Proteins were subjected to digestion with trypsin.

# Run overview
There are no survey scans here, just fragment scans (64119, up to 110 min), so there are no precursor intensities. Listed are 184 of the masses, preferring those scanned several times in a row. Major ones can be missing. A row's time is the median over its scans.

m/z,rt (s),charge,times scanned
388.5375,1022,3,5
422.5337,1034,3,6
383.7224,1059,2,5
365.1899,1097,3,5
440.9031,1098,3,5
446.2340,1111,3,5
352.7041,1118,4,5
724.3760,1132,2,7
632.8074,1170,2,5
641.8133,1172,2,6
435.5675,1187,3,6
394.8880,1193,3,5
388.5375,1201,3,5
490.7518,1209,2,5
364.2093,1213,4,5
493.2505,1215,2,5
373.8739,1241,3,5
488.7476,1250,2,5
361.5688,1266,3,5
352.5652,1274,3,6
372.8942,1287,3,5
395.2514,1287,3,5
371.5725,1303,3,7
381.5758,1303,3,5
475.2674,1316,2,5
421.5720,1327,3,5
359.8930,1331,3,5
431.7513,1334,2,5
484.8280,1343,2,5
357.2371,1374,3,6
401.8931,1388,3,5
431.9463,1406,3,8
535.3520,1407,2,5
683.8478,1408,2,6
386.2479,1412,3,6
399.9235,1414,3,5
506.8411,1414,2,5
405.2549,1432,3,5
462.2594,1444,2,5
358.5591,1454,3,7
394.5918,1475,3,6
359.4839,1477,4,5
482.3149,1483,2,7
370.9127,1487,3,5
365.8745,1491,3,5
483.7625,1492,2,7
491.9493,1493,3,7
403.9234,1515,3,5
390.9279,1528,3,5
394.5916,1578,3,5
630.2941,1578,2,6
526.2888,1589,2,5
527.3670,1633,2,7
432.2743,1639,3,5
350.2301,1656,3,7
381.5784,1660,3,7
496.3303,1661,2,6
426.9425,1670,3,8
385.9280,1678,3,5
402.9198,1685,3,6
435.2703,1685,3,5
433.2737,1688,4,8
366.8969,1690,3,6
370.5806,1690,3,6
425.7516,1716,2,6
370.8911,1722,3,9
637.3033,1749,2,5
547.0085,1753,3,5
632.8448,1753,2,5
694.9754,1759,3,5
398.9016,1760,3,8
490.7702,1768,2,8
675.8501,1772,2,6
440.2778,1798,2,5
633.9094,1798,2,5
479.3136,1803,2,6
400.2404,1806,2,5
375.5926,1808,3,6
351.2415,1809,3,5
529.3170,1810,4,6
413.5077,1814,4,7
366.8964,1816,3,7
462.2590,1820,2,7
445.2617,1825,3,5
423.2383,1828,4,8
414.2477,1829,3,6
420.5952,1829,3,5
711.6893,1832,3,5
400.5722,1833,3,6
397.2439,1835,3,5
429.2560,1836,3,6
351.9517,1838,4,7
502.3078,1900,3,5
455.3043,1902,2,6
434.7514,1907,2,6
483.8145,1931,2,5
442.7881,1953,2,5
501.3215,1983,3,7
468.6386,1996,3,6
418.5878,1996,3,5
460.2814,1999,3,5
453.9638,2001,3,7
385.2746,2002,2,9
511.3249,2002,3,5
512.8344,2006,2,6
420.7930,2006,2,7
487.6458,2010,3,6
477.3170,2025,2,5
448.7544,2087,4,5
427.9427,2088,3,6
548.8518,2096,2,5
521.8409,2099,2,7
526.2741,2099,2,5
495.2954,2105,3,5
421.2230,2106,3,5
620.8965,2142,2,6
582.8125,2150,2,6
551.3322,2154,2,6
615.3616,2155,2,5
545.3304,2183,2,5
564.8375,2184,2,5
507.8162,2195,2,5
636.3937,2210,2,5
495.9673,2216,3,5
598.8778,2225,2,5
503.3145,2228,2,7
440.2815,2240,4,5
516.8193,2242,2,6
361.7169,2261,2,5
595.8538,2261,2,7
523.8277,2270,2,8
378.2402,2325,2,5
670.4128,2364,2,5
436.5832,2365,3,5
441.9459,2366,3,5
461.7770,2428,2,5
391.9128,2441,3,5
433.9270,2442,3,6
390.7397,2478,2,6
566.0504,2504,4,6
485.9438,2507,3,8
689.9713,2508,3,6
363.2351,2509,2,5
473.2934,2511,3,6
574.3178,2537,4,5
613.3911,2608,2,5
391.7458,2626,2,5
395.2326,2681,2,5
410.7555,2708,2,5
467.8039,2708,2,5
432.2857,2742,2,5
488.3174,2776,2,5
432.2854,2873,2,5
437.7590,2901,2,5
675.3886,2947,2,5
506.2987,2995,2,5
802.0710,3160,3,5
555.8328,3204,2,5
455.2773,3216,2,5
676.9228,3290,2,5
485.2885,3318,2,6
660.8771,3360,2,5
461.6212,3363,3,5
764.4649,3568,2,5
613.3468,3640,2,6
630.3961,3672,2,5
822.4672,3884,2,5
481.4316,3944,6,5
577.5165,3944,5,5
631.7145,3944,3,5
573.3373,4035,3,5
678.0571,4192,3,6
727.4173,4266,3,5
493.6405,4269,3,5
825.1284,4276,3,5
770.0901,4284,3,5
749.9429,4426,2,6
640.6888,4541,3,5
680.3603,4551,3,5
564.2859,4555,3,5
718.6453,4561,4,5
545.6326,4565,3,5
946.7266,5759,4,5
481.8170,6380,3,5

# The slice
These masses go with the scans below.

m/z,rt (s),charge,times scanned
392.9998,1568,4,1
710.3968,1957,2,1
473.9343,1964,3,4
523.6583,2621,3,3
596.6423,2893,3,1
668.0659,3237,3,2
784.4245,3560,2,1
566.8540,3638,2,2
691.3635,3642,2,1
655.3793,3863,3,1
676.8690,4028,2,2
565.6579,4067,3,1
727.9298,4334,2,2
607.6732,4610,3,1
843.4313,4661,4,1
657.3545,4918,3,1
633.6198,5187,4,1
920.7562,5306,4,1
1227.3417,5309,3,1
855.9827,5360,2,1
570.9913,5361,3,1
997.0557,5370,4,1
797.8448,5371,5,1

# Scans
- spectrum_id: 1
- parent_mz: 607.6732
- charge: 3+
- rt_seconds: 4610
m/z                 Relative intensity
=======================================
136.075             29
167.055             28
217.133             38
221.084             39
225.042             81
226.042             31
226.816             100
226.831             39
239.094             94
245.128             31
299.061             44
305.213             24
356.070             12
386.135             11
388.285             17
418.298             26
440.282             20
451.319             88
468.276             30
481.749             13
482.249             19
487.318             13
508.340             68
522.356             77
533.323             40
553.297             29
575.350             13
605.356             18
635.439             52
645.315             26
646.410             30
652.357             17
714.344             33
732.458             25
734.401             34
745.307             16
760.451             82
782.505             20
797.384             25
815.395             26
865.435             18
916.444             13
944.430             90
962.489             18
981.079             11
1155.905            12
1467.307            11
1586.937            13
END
Rank 1: (tmtpro)-LDLNVPMEN(-nh3)GK(tmtpro)
Assignment confidence: 75%
Other possibilities: none
What each peak is:
- 451.319: y1
- 508.340: y2
- 605.356: y3
- 734.401: y4
- 865.435: y5
- 962.489: y6
- 481.749: y6^2+
- 418.298: b1
- 533.323: b2
- 646.410: b3
- 760.451: b4
- 732.458: a4
- 305.213: intact tag

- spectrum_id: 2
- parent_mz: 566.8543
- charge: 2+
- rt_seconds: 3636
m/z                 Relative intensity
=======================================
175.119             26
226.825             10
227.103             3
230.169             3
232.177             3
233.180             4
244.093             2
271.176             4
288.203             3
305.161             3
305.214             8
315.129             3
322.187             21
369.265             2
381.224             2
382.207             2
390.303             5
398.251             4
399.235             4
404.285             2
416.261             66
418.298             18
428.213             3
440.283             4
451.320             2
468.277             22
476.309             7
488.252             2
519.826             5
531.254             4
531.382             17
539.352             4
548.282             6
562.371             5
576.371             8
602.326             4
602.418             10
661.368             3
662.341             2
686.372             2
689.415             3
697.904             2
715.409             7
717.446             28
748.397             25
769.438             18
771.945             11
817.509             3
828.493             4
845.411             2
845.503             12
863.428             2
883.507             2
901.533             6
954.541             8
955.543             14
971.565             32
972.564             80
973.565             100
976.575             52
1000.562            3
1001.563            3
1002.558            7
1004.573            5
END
Rank 1: (tmtpro)-LIADQLR
Assignment confidence: 85%
Other possibilities: none
What each peak is:
- 175.119: y1
- 288.203: y2
- 416.261: y3
- 602.326: y5
- 715.409: y6
- 418.298: b1
- 531.382: b2
- 602.418: b3
- 717.446: b4
- 845.503: b5
- 271.176: y2-NH3
- 398.251: y3-H2O
- 399.235: y3-NH3
- 390.303: a1
- 817.509: a5
- 315.129: internal-ADQ
- 428.213: internal-IADQ
- 305.214: intact tag
Probably mixed in: (tmtpro)-K(tmtpro)VDSLPEFR [z=3] - y2 322.187, y4 548.282, y5 661.368, y6 748.397, y7 863.428

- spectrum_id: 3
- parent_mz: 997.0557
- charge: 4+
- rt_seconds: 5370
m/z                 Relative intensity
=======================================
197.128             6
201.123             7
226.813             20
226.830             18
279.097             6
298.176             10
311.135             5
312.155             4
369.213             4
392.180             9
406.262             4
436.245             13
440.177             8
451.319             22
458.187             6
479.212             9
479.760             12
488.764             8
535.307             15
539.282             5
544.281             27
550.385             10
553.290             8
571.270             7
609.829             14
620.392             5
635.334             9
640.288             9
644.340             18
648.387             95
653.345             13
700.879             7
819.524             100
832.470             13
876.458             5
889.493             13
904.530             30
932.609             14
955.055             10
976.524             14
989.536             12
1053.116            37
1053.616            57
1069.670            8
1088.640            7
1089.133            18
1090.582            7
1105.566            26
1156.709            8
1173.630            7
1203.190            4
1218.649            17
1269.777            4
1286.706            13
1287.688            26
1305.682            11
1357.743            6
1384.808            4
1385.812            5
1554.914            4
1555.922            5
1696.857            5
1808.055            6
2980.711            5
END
Rank 1: (tmtpro)-TQ(deam)LPSGSELSLYDIAPVTPGVAVDLSHIPTAVK(tmtpro)
Assignment confidence: 99%
Other possibilities: none
What each peak is:
- 451.319: y1
- 550.385: y2
- 819.524: y5
- 932.609: y6
- 1069.670: y7
- 1269.777: y9
- 1384.808: y10
- 1554.914: y12
- 1808.055: y15
- 904.530: y15^2+
- 955.055: y16^2+
- 1053.116: y18^2+
- 1088.640: y19^2+
- 406.262: b1
- 535.307: b2
- 648.387: b3
- 832.470: b5
- 889.493: b6
- 976.524: b7
- 1105.566: b8
- 1218.649: b9
- 1305.682: b10
- 1696.857: b13
- 620.392: a3
- 197.128: internal-PV
- 201.123: internal-LS
- 279.097: internal-YD
- 298.176: internal-LPS
- 369.213: internal-APVT
- 392.180: internal-LYD
- 458.187: internal-PSGSE
- 479.212: internal-SLYD
- 539.282: internal-PGVAVD
- 571.270: internal-PSGSEL
- 1053.616: y18^2+ isotope
- 1089.133: y19^2+ isotope
- 1385.812: y10 isotope
- 1555.922: y12 isotope

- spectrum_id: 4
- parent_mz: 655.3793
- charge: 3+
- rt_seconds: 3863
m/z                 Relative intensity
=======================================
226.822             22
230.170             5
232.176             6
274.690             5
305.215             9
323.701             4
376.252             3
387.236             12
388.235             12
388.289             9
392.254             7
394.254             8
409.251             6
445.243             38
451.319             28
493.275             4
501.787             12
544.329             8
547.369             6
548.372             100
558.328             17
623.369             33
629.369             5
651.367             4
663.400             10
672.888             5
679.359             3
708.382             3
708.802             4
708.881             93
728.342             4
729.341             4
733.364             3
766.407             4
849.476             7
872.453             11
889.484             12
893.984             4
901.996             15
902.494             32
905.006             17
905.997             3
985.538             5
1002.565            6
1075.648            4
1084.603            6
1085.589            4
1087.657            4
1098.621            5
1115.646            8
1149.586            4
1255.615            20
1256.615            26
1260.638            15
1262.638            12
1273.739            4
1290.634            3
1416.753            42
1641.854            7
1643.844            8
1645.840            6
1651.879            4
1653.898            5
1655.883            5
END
Rank 1: (tmtpro)-ANRQDLLWDPK(tmtpro)
Assignment confidence: 99%
Other possibilities: none
What each peak is:
- 451.319: y1
- 548.372: y2
- 274.690: y2^2+
- 663.400: y3
- 849.476: y4
- 1075.648: y6
- 376.252: b1
- 323.701: b3^2+
- 889.484: b5
- 445.243: b5^2+
- 1002.565: b6
- 501.787: b6^2+
- 1115.646: b7
- 558.328: b7^2+
- 651.367: b8^2+
- 1416.753: b9
- 708.881: b9^2+
- 629.369: b3-NH3
- 872.453: b5-NH3
- 985.538: b6-NH3
- 493.275: b6-NH3^2+
- 1098.621: b7-NH3
- 1087.657: a7
- 305.215: intact tag

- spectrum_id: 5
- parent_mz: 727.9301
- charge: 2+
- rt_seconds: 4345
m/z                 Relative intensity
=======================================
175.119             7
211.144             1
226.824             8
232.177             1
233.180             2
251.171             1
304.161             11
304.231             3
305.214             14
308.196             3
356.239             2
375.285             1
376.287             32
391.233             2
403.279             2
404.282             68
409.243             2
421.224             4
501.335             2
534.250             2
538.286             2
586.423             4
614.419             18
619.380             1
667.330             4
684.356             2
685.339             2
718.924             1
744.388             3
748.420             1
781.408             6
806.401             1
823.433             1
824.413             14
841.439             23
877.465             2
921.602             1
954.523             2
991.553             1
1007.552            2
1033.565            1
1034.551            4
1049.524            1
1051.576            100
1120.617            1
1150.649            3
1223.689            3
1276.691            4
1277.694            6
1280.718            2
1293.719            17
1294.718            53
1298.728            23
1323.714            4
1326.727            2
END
Rank 1: (tmtpro)-VPLPPLTEER
Assignment confidence: 99%
Other possibilities: none
What each peak is:
- 175.119: y1
- 304.161: y2
- 534.250: y4
- 744.388: y6
- 841.439: y7
- 421.224: y7^2+
- 954.523: y8
- 1051.576: y9
- 404.282: b1
- 501.335: b2
- 614.419: b3
- 921.602: b6
- 823.433: y7-H2O
- 824.413: y7-NH3
- 1033.565: y9-H2O
- 1034.551: y9-NH3
- 376.287: a1
- 586.423: a3
- 718.924: precursor-H2O^2+
- 211.144: internal-PL
- 308.196: internal-PLP
- 409.243: internal-PPLT
- 538.286: internal-PPLTE
- 619.380: internal-PLPPLT
- 667.330: internal-PPLTEE
- 305.214: intact tag

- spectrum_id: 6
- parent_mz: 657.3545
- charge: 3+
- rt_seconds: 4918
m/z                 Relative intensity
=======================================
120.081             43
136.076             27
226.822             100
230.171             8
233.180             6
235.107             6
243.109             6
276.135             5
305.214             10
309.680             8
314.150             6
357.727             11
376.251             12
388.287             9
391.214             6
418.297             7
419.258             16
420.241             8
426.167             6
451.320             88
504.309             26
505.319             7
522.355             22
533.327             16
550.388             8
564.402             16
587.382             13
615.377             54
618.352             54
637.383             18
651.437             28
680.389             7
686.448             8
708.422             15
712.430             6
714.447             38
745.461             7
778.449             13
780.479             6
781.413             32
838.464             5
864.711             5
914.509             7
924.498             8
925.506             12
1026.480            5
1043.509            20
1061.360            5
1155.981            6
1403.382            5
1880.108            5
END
Rank 1: (tmtpro)-AQNYFDFESLK(tmtpro)
Assignment confidence: 99%
Other possibilities: none
What each peak is:
- 451.320: y1
- 564.402: y2
- 651.437: y3
- 780.479: y4
- 376.251: b1
- 504.309: b2
- 618.352: b3
- 781.413: b4
- 1043.509: b6
- 1026.480: b6-NH3
- 243.109: internal-QN
- 426.167: internal-YFD
- 120.081: immonium F
- 136.076: immonium Y
- 305.214: intact tag

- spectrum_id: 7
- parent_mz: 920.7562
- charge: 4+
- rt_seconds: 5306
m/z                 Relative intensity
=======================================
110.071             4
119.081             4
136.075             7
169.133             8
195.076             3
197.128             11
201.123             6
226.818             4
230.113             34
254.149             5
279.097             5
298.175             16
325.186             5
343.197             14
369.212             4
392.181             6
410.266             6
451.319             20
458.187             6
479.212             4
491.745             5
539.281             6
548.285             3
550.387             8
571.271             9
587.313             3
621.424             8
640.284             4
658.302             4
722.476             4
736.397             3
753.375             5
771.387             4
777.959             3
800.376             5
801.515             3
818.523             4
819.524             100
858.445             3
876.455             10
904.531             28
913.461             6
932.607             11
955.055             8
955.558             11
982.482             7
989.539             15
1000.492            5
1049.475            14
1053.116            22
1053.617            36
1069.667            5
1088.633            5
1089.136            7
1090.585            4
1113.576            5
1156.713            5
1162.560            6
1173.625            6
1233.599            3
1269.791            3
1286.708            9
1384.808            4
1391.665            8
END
Compared with scan 3, this peptide measures about 305.20 Da lighter. The peaks in common include scan 3's y6, y7, y9, y10, y15^2+, y16^2+, y18^2+ and y19^2+. Shifted by that mass: that scan's b2 to 230.113, b3 to 343.197, b8 to 800.376, b9 to 913.461, b10 to 1000.492.
Rank 1: TQLPSGSELSLYDIAPVTPGVAVDLSHIPTAVK(tmtpro)
Assignment confidence: 99%
Other possibilities: none
What each peak is:
- 451.319: y1
- 550.387: y2
- 621.424: y3
- 722.476: y4
- 819.524: y5
- 410.266: y5^2+
- 932.607: y6
- 1069.667: y7
- 1269.791: y9
- 1384.808: y10
- 777.959: y12^2+
- 904.531: y15^2+
- 955.055: y16^2+
- 1053.116: y18^2+
- 1088.633: y19^2+
- 230.113: b2
- 343.197: b3
- 800.376: b8
- 913.461: b9
- 1000.492: b10
- 1113.576: b11
- 1391.665: b13
- 801.515: y5-H2O
- 325.186: b3-H2O
- 982.482: b10-H2O
- 169.133: internal-PV-CO
- 197.128: internal-PV
- 201.123: internal-LS
- 254.149: internal-PGV
- 279.097: internal-YD
- 298.175: internal-LPS
- 369.212: internal-APVT
- 392.181: internal-LYD
- 458.187: internal-PSGSE
- 479.212: internal-SLYD
- 539.281: internal-PGVAVD
- 571.271: internal-PSGSEL
- 110.071: immonium H
- 136.075: immonium Y
- 955.558: y16^2+ isotope
- 1053.617: y18^2+ isotope
- 1089.136: y19^2+ isotope

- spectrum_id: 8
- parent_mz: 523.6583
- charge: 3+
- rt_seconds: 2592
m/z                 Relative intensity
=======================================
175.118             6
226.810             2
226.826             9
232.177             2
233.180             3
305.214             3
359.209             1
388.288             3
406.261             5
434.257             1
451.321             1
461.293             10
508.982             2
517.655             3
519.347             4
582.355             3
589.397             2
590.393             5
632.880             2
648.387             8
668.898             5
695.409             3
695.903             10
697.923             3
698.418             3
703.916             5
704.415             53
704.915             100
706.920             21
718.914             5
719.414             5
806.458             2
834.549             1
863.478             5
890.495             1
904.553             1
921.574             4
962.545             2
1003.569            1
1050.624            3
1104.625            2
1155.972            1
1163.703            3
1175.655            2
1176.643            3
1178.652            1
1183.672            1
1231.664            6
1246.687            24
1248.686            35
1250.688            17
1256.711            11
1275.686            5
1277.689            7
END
Rank 1: (tmtpro)-TLESAGVK(tmtpro)R
Assignment confidence: 99%
Other possibilities: none
What each peak is:
- 175.118: y1
- 834.549: y5
- 921.574: y6
- 461.293: y6^2+
- 1050.624: y7
- 1163.703: y8
- 582.355: y8^2+
- 406.261: b1
- 519.347: b2
- 648.387: b3
- 806.458: b5
- 863.478: b6
- 962.545: b7
- 697.923: b8^2+
- 590.393: y2-NH3
- 904.553: y6-NH3
- 517.655: precursor-H2O^3+
- 305.214: intact tag

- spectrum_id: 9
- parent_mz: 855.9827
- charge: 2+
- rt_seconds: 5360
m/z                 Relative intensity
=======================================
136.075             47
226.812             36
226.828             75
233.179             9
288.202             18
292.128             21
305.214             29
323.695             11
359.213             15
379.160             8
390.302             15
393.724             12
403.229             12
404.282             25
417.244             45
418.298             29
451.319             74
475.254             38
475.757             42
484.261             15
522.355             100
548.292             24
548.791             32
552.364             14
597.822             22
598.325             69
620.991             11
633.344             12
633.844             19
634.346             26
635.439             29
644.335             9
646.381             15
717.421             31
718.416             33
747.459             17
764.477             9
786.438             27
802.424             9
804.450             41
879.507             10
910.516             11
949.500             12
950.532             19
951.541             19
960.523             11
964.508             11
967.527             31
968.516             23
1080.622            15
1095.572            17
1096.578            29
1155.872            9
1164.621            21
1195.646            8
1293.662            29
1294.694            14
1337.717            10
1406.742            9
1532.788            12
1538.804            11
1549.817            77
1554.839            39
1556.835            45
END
Rank 1: (tmtpro)-IESIYGLVDEIR
Assignment confidence: 50%
Other possibilities: (tmtpro)-IESIYGLVDELR, 50%
What each peak is for the leading candidate:
- 288.202: y2
- 417.244: y3
- 964.508: y8
- 1164.621: y10
- 1293.662: y11
- 418.298: b1
- 747.459: b4
- 910.516: b5
- 1080.622: b7
- 390.302: a1
- 136.075: immonium Y
- 305.214: intact tag
Probably mixed in: (tmtpro)-VQNASYQVAAYLADEIAK(tmtpro) [z=3] - y1 451.319, y2 522.355, y3 635.439, b3 646.381, b4 717.421, y4 764.477, b5 804.450, y5 879.507, b7 1095.572

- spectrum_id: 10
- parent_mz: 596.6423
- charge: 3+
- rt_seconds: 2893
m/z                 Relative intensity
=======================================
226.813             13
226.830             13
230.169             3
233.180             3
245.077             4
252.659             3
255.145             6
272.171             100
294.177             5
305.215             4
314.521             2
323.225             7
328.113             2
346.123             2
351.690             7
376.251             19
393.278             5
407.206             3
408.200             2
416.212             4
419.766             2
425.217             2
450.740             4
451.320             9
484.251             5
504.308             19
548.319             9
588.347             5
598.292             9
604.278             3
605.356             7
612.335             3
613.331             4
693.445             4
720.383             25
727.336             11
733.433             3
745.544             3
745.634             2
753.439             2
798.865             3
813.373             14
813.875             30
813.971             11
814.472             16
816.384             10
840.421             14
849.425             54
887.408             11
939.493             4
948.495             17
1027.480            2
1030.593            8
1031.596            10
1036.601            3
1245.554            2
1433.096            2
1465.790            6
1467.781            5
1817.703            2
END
Rank 1: (tmtpro)-AQTDEVLENPDPR
Assignment confidence: 99%
Other possibilities: none
What each peak is:
- 272.171: y2
- 484.251: y4
- 598.292: y5
- 727.336: y6
- 840.421: y7
- 939.493: y8
- 376.251: b1
- 504.308: b2
- 605.356: b3
- 720.383: b4
- 849.425: b5
- 948.495: b6
- 255.145: y2-NH3
- 245.077: internal-DE
- 328.113: internal-TDE-H2O
- 346.123: internal-TDE
- 305.215: intact tag

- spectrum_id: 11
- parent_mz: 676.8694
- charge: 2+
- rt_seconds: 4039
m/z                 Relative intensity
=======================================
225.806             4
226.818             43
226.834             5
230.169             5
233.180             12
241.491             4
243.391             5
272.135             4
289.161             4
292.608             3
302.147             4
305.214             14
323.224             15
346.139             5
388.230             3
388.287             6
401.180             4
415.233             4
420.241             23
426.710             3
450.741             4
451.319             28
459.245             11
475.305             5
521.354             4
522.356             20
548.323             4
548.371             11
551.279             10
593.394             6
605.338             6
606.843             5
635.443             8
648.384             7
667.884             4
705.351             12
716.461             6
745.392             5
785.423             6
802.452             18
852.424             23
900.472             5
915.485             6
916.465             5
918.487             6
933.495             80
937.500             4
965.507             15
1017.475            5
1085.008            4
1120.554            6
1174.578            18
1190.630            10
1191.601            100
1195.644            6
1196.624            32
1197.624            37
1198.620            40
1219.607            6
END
Rank 1: (tmtpro)-DMPGFIVNR
Assignment confidence: 99%
Other possibilities: none
What each peak is:
- 289.161: y2
- 388.230: y3
- 648.384: y5
- 802.452: y7
- 933.495: y8
- 420.241: b1
- 551.279: b2
- 705.351: b4
- 852.424: b5
- 965.507: b6
- 272.135: y2-NH3
- 785.423: y7-NH3
- 916.465: y8-NH3
- 302.147: internal-PGF
- 415.233: internal-PGFI
- 305.214: intact tag

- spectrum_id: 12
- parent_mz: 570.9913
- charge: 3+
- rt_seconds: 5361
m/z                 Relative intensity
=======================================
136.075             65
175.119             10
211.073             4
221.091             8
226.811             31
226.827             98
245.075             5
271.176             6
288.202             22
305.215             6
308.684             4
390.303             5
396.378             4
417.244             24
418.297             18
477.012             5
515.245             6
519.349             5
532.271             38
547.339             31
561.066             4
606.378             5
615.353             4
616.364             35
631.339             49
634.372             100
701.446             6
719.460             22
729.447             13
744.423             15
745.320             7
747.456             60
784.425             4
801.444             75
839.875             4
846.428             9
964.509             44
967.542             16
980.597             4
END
Rank 1: (tmtpro)-IESIYGLVDEIR
Assignment confidence: 50%
Other possibilities: (tmtpro)-IESIYGLVDELR, 50%
What each peak is for the leading candidate:
- 175.119: y1
- 288.202: y2
- 417.244: y3
- 532.271: y4
- 631.339: y5
- 744.423: y6
- 801.444: y7
- 964.509: y8
- 418.297: b1
- 547.339: b2
- 634.372: b3
- 747.456: b4
- 967.542: b6
- 271.176: y2-NH3
- 515.245: y4-NH3
- 784.425: y7-NH3
- 616.364: b3-H2O
- 729.447: b4-H2O
- 390.303: a1
- 519.349: a2
- 606.378: a3
- 719.460: a4
- 221.091: internal-YG
- 245.075: internal-DE
- 136.075: immonium Y
- 305.215: intact tag

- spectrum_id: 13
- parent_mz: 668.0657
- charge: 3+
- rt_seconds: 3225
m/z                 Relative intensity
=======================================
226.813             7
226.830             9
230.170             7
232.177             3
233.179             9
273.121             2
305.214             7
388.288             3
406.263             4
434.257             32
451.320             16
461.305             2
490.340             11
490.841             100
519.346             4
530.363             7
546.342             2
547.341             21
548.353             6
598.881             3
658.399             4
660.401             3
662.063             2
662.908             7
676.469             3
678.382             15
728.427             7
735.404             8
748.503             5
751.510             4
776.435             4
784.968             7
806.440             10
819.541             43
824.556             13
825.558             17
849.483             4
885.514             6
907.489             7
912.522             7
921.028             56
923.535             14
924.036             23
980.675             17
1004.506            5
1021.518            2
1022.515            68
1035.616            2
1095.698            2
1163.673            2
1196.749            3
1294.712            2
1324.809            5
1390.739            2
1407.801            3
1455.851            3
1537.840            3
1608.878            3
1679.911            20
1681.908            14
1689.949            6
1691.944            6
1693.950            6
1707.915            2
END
Rank 1: (tmtpro)-EIMGATDPK(tmtpro)K(tmtpro)
Assignment confidence: 99%
Other possibilities: none
What each peak is:
- 451.320: y1
- 980.675: y3
- 490.841: y3^2+
- 1095.698: y4
- 548.353: y4^2+
- 1196.749: y5
- 598.881: y5^2+
- 1324.809: y7
- 662.908: y7^2+
- 1455.851: y8
- 728.427: y8^2+
- 784.968: y9^2+
- 434.257: b1
- 547.341: b2
- 678.382: b3
- 735.404: b4
- 806.440: b5
- 907.489: b6
- 1022.515: b7
- 776.435: b9^2+
- 1004.506: b7-H2O
- 406.263: a1
- 519.346: a2
- 662.063: precursor-H2O^3+
- 530.363: internal-PK(tmtpro)
- 305.214: intact tag

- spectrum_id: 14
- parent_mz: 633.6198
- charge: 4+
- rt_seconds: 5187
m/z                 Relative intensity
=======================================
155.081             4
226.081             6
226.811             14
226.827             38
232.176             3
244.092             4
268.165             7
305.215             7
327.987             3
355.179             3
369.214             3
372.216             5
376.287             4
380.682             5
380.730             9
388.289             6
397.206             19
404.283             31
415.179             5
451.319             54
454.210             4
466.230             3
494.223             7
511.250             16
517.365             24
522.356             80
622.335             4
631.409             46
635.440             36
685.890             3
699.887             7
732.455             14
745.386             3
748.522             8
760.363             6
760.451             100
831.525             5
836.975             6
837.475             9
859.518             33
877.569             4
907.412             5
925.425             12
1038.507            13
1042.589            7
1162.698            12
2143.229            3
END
Rank 1: (tmtpro)-VLNEVPGLENPTSELLAK(tmtpro)
Assignment confidence: 99%
Other possibilities: none
What each peak is:
- 451.319: y1
- 522.356: y2
- 635.440: y3
- 748.522: y4
- 877.569: y5
- 1162.698: y8
- 836.975: y13^2+
- 404.283: b1
- 517.365: b2
- 631.409: b3
- 760.451: b4
- 859.518: b5
- 376.287: a1
- 732.455: a4
- 831.525: a5
- 155.081: internal-PG
- 226.081: internal-NE-H2O
- 244.092: internal-NE
- 268.165: internal-PGL
- 397.206: internal-PGLE
- 415.179: internal-PTSE
- 511.250: internal-PGLEN
- 305.215: intact tag
- 837.475: y13^2+ isotope

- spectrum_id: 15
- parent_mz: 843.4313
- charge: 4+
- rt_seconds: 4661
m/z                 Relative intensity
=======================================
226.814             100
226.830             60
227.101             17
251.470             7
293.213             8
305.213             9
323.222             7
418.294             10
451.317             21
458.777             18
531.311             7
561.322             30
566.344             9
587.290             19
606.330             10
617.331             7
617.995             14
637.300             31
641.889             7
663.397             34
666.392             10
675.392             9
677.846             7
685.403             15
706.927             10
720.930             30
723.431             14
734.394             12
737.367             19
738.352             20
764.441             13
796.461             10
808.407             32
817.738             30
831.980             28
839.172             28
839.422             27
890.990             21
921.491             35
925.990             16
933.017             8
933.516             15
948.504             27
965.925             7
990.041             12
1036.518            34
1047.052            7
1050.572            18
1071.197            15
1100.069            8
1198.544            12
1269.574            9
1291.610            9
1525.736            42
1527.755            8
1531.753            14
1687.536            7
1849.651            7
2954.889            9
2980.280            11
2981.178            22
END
Rank 1: (tmtpro)-EVLNRIPGVSAPENN(deam)GTGSHDLAMNFGIR
Assignment confidence: 90%
Other possibilities: none
What each peak is:
- 606.330: y5
- 737.367: y6
- 808.407: y7
- 921.491: y8
- 1036.518: y9
- 587.290: y10^2+
- 738.352: y14^2+
- 965.925: y18^2+
- 458.777: b5^2+
- 641.889: b9^2+
- 685.403: b10^2+
- 720.930: b11^2+
- 890.990: b14^2+
- 948.504: b15^2+
- 1047.052: b18-H2O^2+
- 839.172: precursor-NH3^4+
- 305.213: intact tag
- 839.422: precursor-NH3^4+ isotope

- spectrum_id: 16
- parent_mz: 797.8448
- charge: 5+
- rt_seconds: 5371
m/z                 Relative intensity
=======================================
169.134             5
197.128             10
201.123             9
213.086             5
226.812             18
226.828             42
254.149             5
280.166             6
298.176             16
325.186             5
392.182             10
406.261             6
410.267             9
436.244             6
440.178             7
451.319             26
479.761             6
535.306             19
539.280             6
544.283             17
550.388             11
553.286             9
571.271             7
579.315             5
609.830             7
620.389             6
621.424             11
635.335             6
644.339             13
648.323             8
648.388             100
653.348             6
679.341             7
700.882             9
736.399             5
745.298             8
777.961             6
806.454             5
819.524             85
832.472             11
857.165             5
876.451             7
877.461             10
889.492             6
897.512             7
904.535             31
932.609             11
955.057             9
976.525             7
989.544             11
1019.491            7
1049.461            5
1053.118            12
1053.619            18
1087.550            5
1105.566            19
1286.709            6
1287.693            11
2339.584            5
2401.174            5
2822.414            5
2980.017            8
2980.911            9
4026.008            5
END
The same neutral mass as scan 3, at another charge and at about the same time. Recurring here: scan 3's b8, y1, y2, y5, y6, y15^2+, y16^2+ and y18^2+.
Rank 1: (tmtpro)-TQ(deam)LPSGSELSLYDIAPVTPGVAVDLSHIPTAVK(tmtpro)
Assignment confidence: 99%
Other possibilities: none
What each peak is:
- 451.319: y1
- 550.388: y2
- 621.424: y3
- 819.524: y5
- 410.267: y5^2+
- 932.609: y6
- 777.961: y12^2+
- 904.535: y15^2+
- 955.057: y16^2+
- 1053.118: y18^2+
- 406.261: b1
- 535.306: b2
- 648.388: b3
- 832.472: b5
- 889.492: b6
- 976.525: b7
- 1105.566: b8
- 1087.550: b8-H2O
- 620.389: a3
- 169.134: internal-PV-CO
- 197.128: internal-PV
- 201.123: internal-LS
- 254.149: internal-PGV
- 280.166: internal-LPS-H2O
- 298.176: internal-LPS
- 325.186: internal-PGVA
- 392.182: internal-LYD
- 539.280: internal-PGVAVD
- 571.271: internal-PSGSEL
- 1053.619: y18^2+ isotope

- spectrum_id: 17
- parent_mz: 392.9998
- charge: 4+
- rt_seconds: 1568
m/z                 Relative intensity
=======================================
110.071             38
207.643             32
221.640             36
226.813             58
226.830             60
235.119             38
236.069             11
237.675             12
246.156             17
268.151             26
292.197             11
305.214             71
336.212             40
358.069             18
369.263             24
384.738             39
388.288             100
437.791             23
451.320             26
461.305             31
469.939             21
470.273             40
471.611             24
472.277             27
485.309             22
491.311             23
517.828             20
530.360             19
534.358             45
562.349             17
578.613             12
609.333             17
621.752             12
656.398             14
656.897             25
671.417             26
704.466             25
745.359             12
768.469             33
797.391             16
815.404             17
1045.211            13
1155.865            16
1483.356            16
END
Rank 1: (tmtpro)-RLNIPGYK(tmtpro)
Assignment confidence: 45%
Other possibilities: none
What each peak is:
- 671.417: y3
- 336.212: y3^2+
- 768.469: y4
- 384.738: y4^2+

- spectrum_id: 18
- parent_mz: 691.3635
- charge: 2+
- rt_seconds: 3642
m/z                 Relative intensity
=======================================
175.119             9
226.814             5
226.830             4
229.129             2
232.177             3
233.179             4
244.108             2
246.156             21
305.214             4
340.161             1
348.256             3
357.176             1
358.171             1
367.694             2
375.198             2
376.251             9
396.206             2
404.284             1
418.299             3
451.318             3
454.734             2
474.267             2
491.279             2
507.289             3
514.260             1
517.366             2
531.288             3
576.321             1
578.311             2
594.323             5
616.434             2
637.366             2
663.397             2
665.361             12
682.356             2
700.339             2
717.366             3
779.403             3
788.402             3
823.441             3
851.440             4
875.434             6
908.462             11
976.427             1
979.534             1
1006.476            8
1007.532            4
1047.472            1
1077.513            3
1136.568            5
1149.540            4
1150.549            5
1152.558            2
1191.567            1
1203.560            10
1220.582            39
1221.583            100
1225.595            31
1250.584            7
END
Rank 1: (tmtpro)-AMSAWGVEAR
Assignment confidence: 99%
Other possibilities: none
What each peak is:
- 175.119: y1
- 246.156: y2
- 375.198: y3
- 474.267: y4
- 531.288: y5
- 717.366: y6
- 788.402: y7
- 875.434: y8
- 1006.476: y9
- 376.251: b1
- 507.289: b2
- 594.323: b3
- 665.361: b4
- 851.440: b5
- 908.462: b6
- 1007.532: b7
- 1136.568: b8
- 229.129: y2-NH3
- 358.171: y3-NH3
- 514.260: y5-NH3
- 700.339: y6-NH3
- 348.256: a1
- 637.366: a4
- 823.441: a5
- 979.534: a7
- 682.356: precursor-H2O^2+
- 357.176: internal-GVEA
- 305.214: intact tag

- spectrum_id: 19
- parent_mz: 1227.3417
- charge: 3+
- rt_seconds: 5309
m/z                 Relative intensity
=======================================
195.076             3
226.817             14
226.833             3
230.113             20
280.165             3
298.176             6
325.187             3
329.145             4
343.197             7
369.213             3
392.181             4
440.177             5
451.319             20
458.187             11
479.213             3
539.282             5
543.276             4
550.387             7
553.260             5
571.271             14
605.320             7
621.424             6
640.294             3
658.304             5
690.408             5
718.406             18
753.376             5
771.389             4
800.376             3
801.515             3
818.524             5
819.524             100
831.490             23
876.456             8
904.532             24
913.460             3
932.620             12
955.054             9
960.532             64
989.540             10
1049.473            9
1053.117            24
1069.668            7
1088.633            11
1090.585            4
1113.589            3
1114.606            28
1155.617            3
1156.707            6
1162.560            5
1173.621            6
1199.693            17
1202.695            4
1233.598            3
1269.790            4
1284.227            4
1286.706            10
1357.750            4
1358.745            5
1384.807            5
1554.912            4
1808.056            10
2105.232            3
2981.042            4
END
The same neutral mass as scan 7, in a different charge state and at about the same time. Recurring here: scan 7's y5, y7, y9, y10, y15^2+, y16^2+, y18^2+ and y19^2+.
Rank 1: TQLPSGSELSLYDIAPVTPGVAVDLSHIPTAVK(tmtpro)
Assignment confidence: 99%
Other possibilities: none
What each peak is:
- 451.319: y1
- 550.387: y2
- 621.424: y3
- 819.524: y5
- 1069.668: y7
- 1156.707: y8
- 1269.790: y9
- 1384.807: y10
- 1554.912: y12
- 1808.056: y15
- 904.532: y15^2+
- 955.054: y16^2+
- 2105.232: y18
- 1053.117: y18^2+
- 1088.633: y19^2+
- 1202.695: y21^2+
- 1284.227: y22^2+
- 230.113: b2
- 343.197: b3
- 800.376: b8
- 913.460: b9
- 801.515: y5-H2O
- 325.187: b3-H2O
- 280.165: internal-LPS-H2O
- 298.176: internal-LPS
- 329.145: internal-PSGS
- 369.213: internal-APVT
- 392.181: internal-LYD
- 458.187: internal-PSGSE
- 479.213: internal-SLYD
- 539.282: internal-PGVAVD
- 571.271: internal-PSGSEL

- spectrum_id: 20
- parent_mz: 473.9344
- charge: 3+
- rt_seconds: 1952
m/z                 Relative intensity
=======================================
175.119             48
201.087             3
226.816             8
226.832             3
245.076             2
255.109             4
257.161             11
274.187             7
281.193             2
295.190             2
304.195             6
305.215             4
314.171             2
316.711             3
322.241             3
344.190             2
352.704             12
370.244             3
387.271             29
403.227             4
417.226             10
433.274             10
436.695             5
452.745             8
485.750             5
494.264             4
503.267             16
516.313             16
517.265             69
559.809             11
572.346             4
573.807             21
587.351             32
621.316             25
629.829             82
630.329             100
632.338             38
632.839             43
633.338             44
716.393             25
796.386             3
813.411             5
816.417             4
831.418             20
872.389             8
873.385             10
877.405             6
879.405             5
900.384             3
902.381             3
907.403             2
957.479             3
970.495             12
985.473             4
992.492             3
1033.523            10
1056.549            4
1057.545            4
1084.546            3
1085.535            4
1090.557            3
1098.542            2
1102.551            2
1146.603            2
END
Rank 1: (tmtpro)-QRDEAEIVR
Assignment confidence: 99%
Other possibilities: none
What each peak is:
- 175.119: y1
- 274.187: y2
- 387.271: y3
- 516.313: y4
- 587.351: y5
- 716.393: y6
- 831.418: y7
- 494.264: y8^2+
- 433.274: b1
- 295.190: b2^2+
- 352.704: b3^2+
- 417.226: b4^2+
- 452.745: b5^2+
- 1033.523: b6
- 517.265: b6^2+
- 1146.603: b7
- 573.807: b7^2+
- 257.161: y2-NH3
- 370.244: y3-NH3
- 813.411: y7-H2O
- 970.495: y8-NH3
- 485.750: y8-NH3^2+
- 572.346: b2-NH3
- 344.190: b3-NH3^2+
- 816.417: b4-NH3
- 201.087: internal-EA
- 245.076: internal-DE
- 314.171: internal-AEI
- 305.215: intact tag

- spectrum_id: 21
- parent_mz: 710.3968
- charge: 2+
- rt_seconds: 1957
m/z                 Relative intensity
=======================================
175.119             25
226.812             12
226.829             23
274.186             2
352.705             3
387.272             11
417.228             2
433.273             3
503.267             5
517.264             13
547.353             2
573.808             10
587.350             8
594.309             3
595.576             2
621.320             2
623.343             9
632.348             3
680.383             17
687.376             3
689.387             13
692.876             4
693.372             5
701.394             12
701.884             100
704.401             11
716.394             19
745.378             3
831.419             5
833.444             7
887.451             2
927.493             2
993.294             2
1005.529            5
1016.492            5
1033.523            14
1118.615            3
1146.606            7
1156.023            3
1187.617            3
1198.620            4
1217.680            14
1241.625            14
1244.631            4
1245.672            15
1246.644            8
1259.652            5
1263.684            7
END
Same neutral mass as scan 20, at another charge and at about the same time. The peaks in common include that scan's b7, b7^2+, y1, y2, y3, y5, y6 and y7.
Rank 1: (tmtpro)-QRDEAEIVR
Assignment confidence: 99%
Other possibilities: none
What each peak is:
- 175.119: y1
- 274.186: y2
- 387.272: y3
- 587.350: y5
- 716.394: y6
- 831.419: y7
- 433.273: b1
- 704.401: b3
- 833.444: b4
- 417.228: b4^2+
- 1033.523: b6
- 517.264: b6^2+
- 1146.606: b7
- 573.808: b7^2+
- 1245.672: b8
- 623.343: b8^2+
- 687.376: b3-NH3
- 887.451: b5-NH3
- 1016.492: b6-NH3
- 1005.529: a6
- 1118.615: a7
- 1217.680: a8
- 701.394: precursor-H2O^2+
- 701.884: precursor-NH3^2+

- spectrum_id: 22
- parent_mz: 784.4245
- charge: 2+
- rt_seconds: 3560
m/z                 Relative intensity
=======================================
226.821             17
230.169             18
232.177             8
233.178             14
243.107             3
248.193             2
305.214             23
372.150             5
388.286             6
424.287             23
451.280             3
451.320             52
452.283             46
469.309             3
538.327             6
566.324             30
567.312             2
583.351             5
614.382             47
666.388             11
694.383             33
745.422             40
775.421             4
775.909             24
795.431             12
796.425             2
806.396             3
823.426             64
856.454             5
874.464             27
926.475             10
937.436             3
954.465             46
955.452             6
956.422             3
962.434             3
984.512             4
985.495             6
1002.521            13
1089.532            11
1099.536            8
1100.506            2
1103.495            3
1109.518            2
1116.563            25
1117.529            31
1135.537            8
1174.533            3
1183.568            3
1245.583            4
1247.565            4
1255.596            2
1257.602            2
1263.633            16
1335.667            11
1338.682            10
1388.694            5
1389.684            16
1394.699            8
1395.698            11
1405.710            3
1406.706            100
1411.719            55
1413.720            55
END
Rank 1: (tmtpro)-FNQEMYK(tmtpro)
Assignment confidence: 99%
Other possibilities: none
What each peak is:
- 451.320: y1
- 614.382: y2
- 745.422: y3
- 874.464: y4
- 1002.521: y5
- 1116.563: y6
- 452.283: b1
- 566.324: b2
- 694.383: b3
- 823.426: b4
- 954.465: b5
- 1117.529: b6
- 856.454: y4-H2O
- 984.512: y5-H2O
- 985.495: y5-NH3
- 806.396: b4-NH3
- 937.436: b5-NH3
- 1100.506: b6-NH3
- 424.287: a1
- 538.327: a2
- 666.388: a3
- 795.431: a4
- 926.475: a5
- 1089.532: a6
- 775.421: precursor-H2O^2+
- 775.909: precursor-NH3^2+
- 243.107: internal-NQ
- 372.150: internal-NQE
- 305.214: intact tag

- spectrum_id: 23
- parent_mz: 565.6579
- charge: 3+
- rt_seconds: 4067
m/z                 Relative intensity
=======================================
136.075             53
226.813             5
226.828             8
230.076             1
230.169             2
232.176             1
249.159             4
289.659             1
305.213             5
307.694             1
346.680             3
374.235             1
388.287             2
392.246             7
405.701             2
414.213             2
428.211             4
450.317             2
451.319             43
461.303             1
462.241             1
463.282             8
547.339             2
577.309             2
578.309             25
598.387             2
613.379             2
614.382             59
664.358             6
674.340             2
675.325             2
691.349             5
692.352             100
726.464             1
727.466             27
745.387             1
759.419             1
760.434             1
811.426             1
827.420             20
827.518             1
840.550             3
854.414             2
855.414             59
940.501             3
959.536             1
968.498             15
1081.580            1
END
Rank 1: (tmtpro)-SADNYLLYK(tmtpro)
Assignment confidence: 99%
Other possibilities: none
What each peak is:
- 451.319: y1
- 614.382: y2
- 307.694: y2^2+
- 727.466: y3
- 840.550: y4
- 392.246: b1
- 463.282: b2
- 578.309: b3
- 692.352: b4
- 855.414: b5
- 968.498: b6
- 1081.580: b7
- 674.340: b4-H2O
- 675.325: b4-NH3
- 664.358: a4
- 827.420: a5
- 940.501: a6
- 230.076: internal-DN
- 136.075: immonium Y
- 305.213: intact tag

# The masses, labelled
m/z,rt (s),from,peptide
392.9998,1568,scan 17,(tmtpro)-RLNIPGYK(tmtpro) (only a guess)
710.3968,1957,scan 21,(tmtpro)-QRDEAEIVR
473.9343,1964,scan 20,(tmtpro)-QRDEAEIVR
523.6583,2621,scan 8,(tmtpro)-TLESAGVK(tmtpro)R
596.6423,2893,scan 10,(tmtpro)-AQTDEVLENPDPR
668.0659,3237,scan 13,(tmtpro)-EIMGATDPK(tmtpro)K(tmtpro)
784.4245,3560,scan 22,(tmtpro)-FNQEMYK(tmtpro)
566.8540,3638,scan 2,(tmtpro)-LIADQLR
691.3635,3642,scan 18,(tmtpro)-AMSAWGVEAR
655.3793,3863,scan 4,(tmtpro)-ANRQDLLWDPK(tmtpro)
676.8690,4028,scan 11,(tmtpro)-DMPGFIVNR
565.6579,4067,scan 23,(tmtpro)-SADNYLLYK(tmtpro)
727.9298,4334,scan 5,(tmtpro)-VPLPPLTEER
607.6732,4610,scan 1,(tmtpro)-LDLNVPMEN(-nh3)GK(tmtpro) (uncertain)
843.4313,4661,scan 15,(tmtpro)-EVLNRIPGVSAPENN(deam)GTGSHDLAMNFGIR
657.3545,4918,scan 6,(tmtpro)-AQNYFDFESLK(tmtpro)
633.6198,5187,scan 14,(tmtpro)-VLNEVPGLENPTSELLAK(tmtpro)
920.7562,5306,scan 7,TQLPSGSELSLYDIAPVTPGVAVDLSHIPTAVK(tmtpro)
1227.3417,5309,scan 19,TQLPSGSELSLYDIAPVTPGVAVDLSHIPTAVK(tmtpro)
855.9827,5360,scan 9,(tmtpro)-IESIYGLVDEIR (I or L uncertain)
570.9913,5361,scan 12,(tmtpro)-IESIYGLVDEIR (I or L uncertain)
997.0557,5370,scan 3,(tmtpro)-TQ(deam)LPSGSELSLYDIAPVTPGVAVDLSHIPTAVK(tmtpro)
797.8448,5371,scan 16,(tmtpro)-TQ(deam)LPSGSELSLYDIAPVTPGVAVDLSHIPTAVK(tmtpro)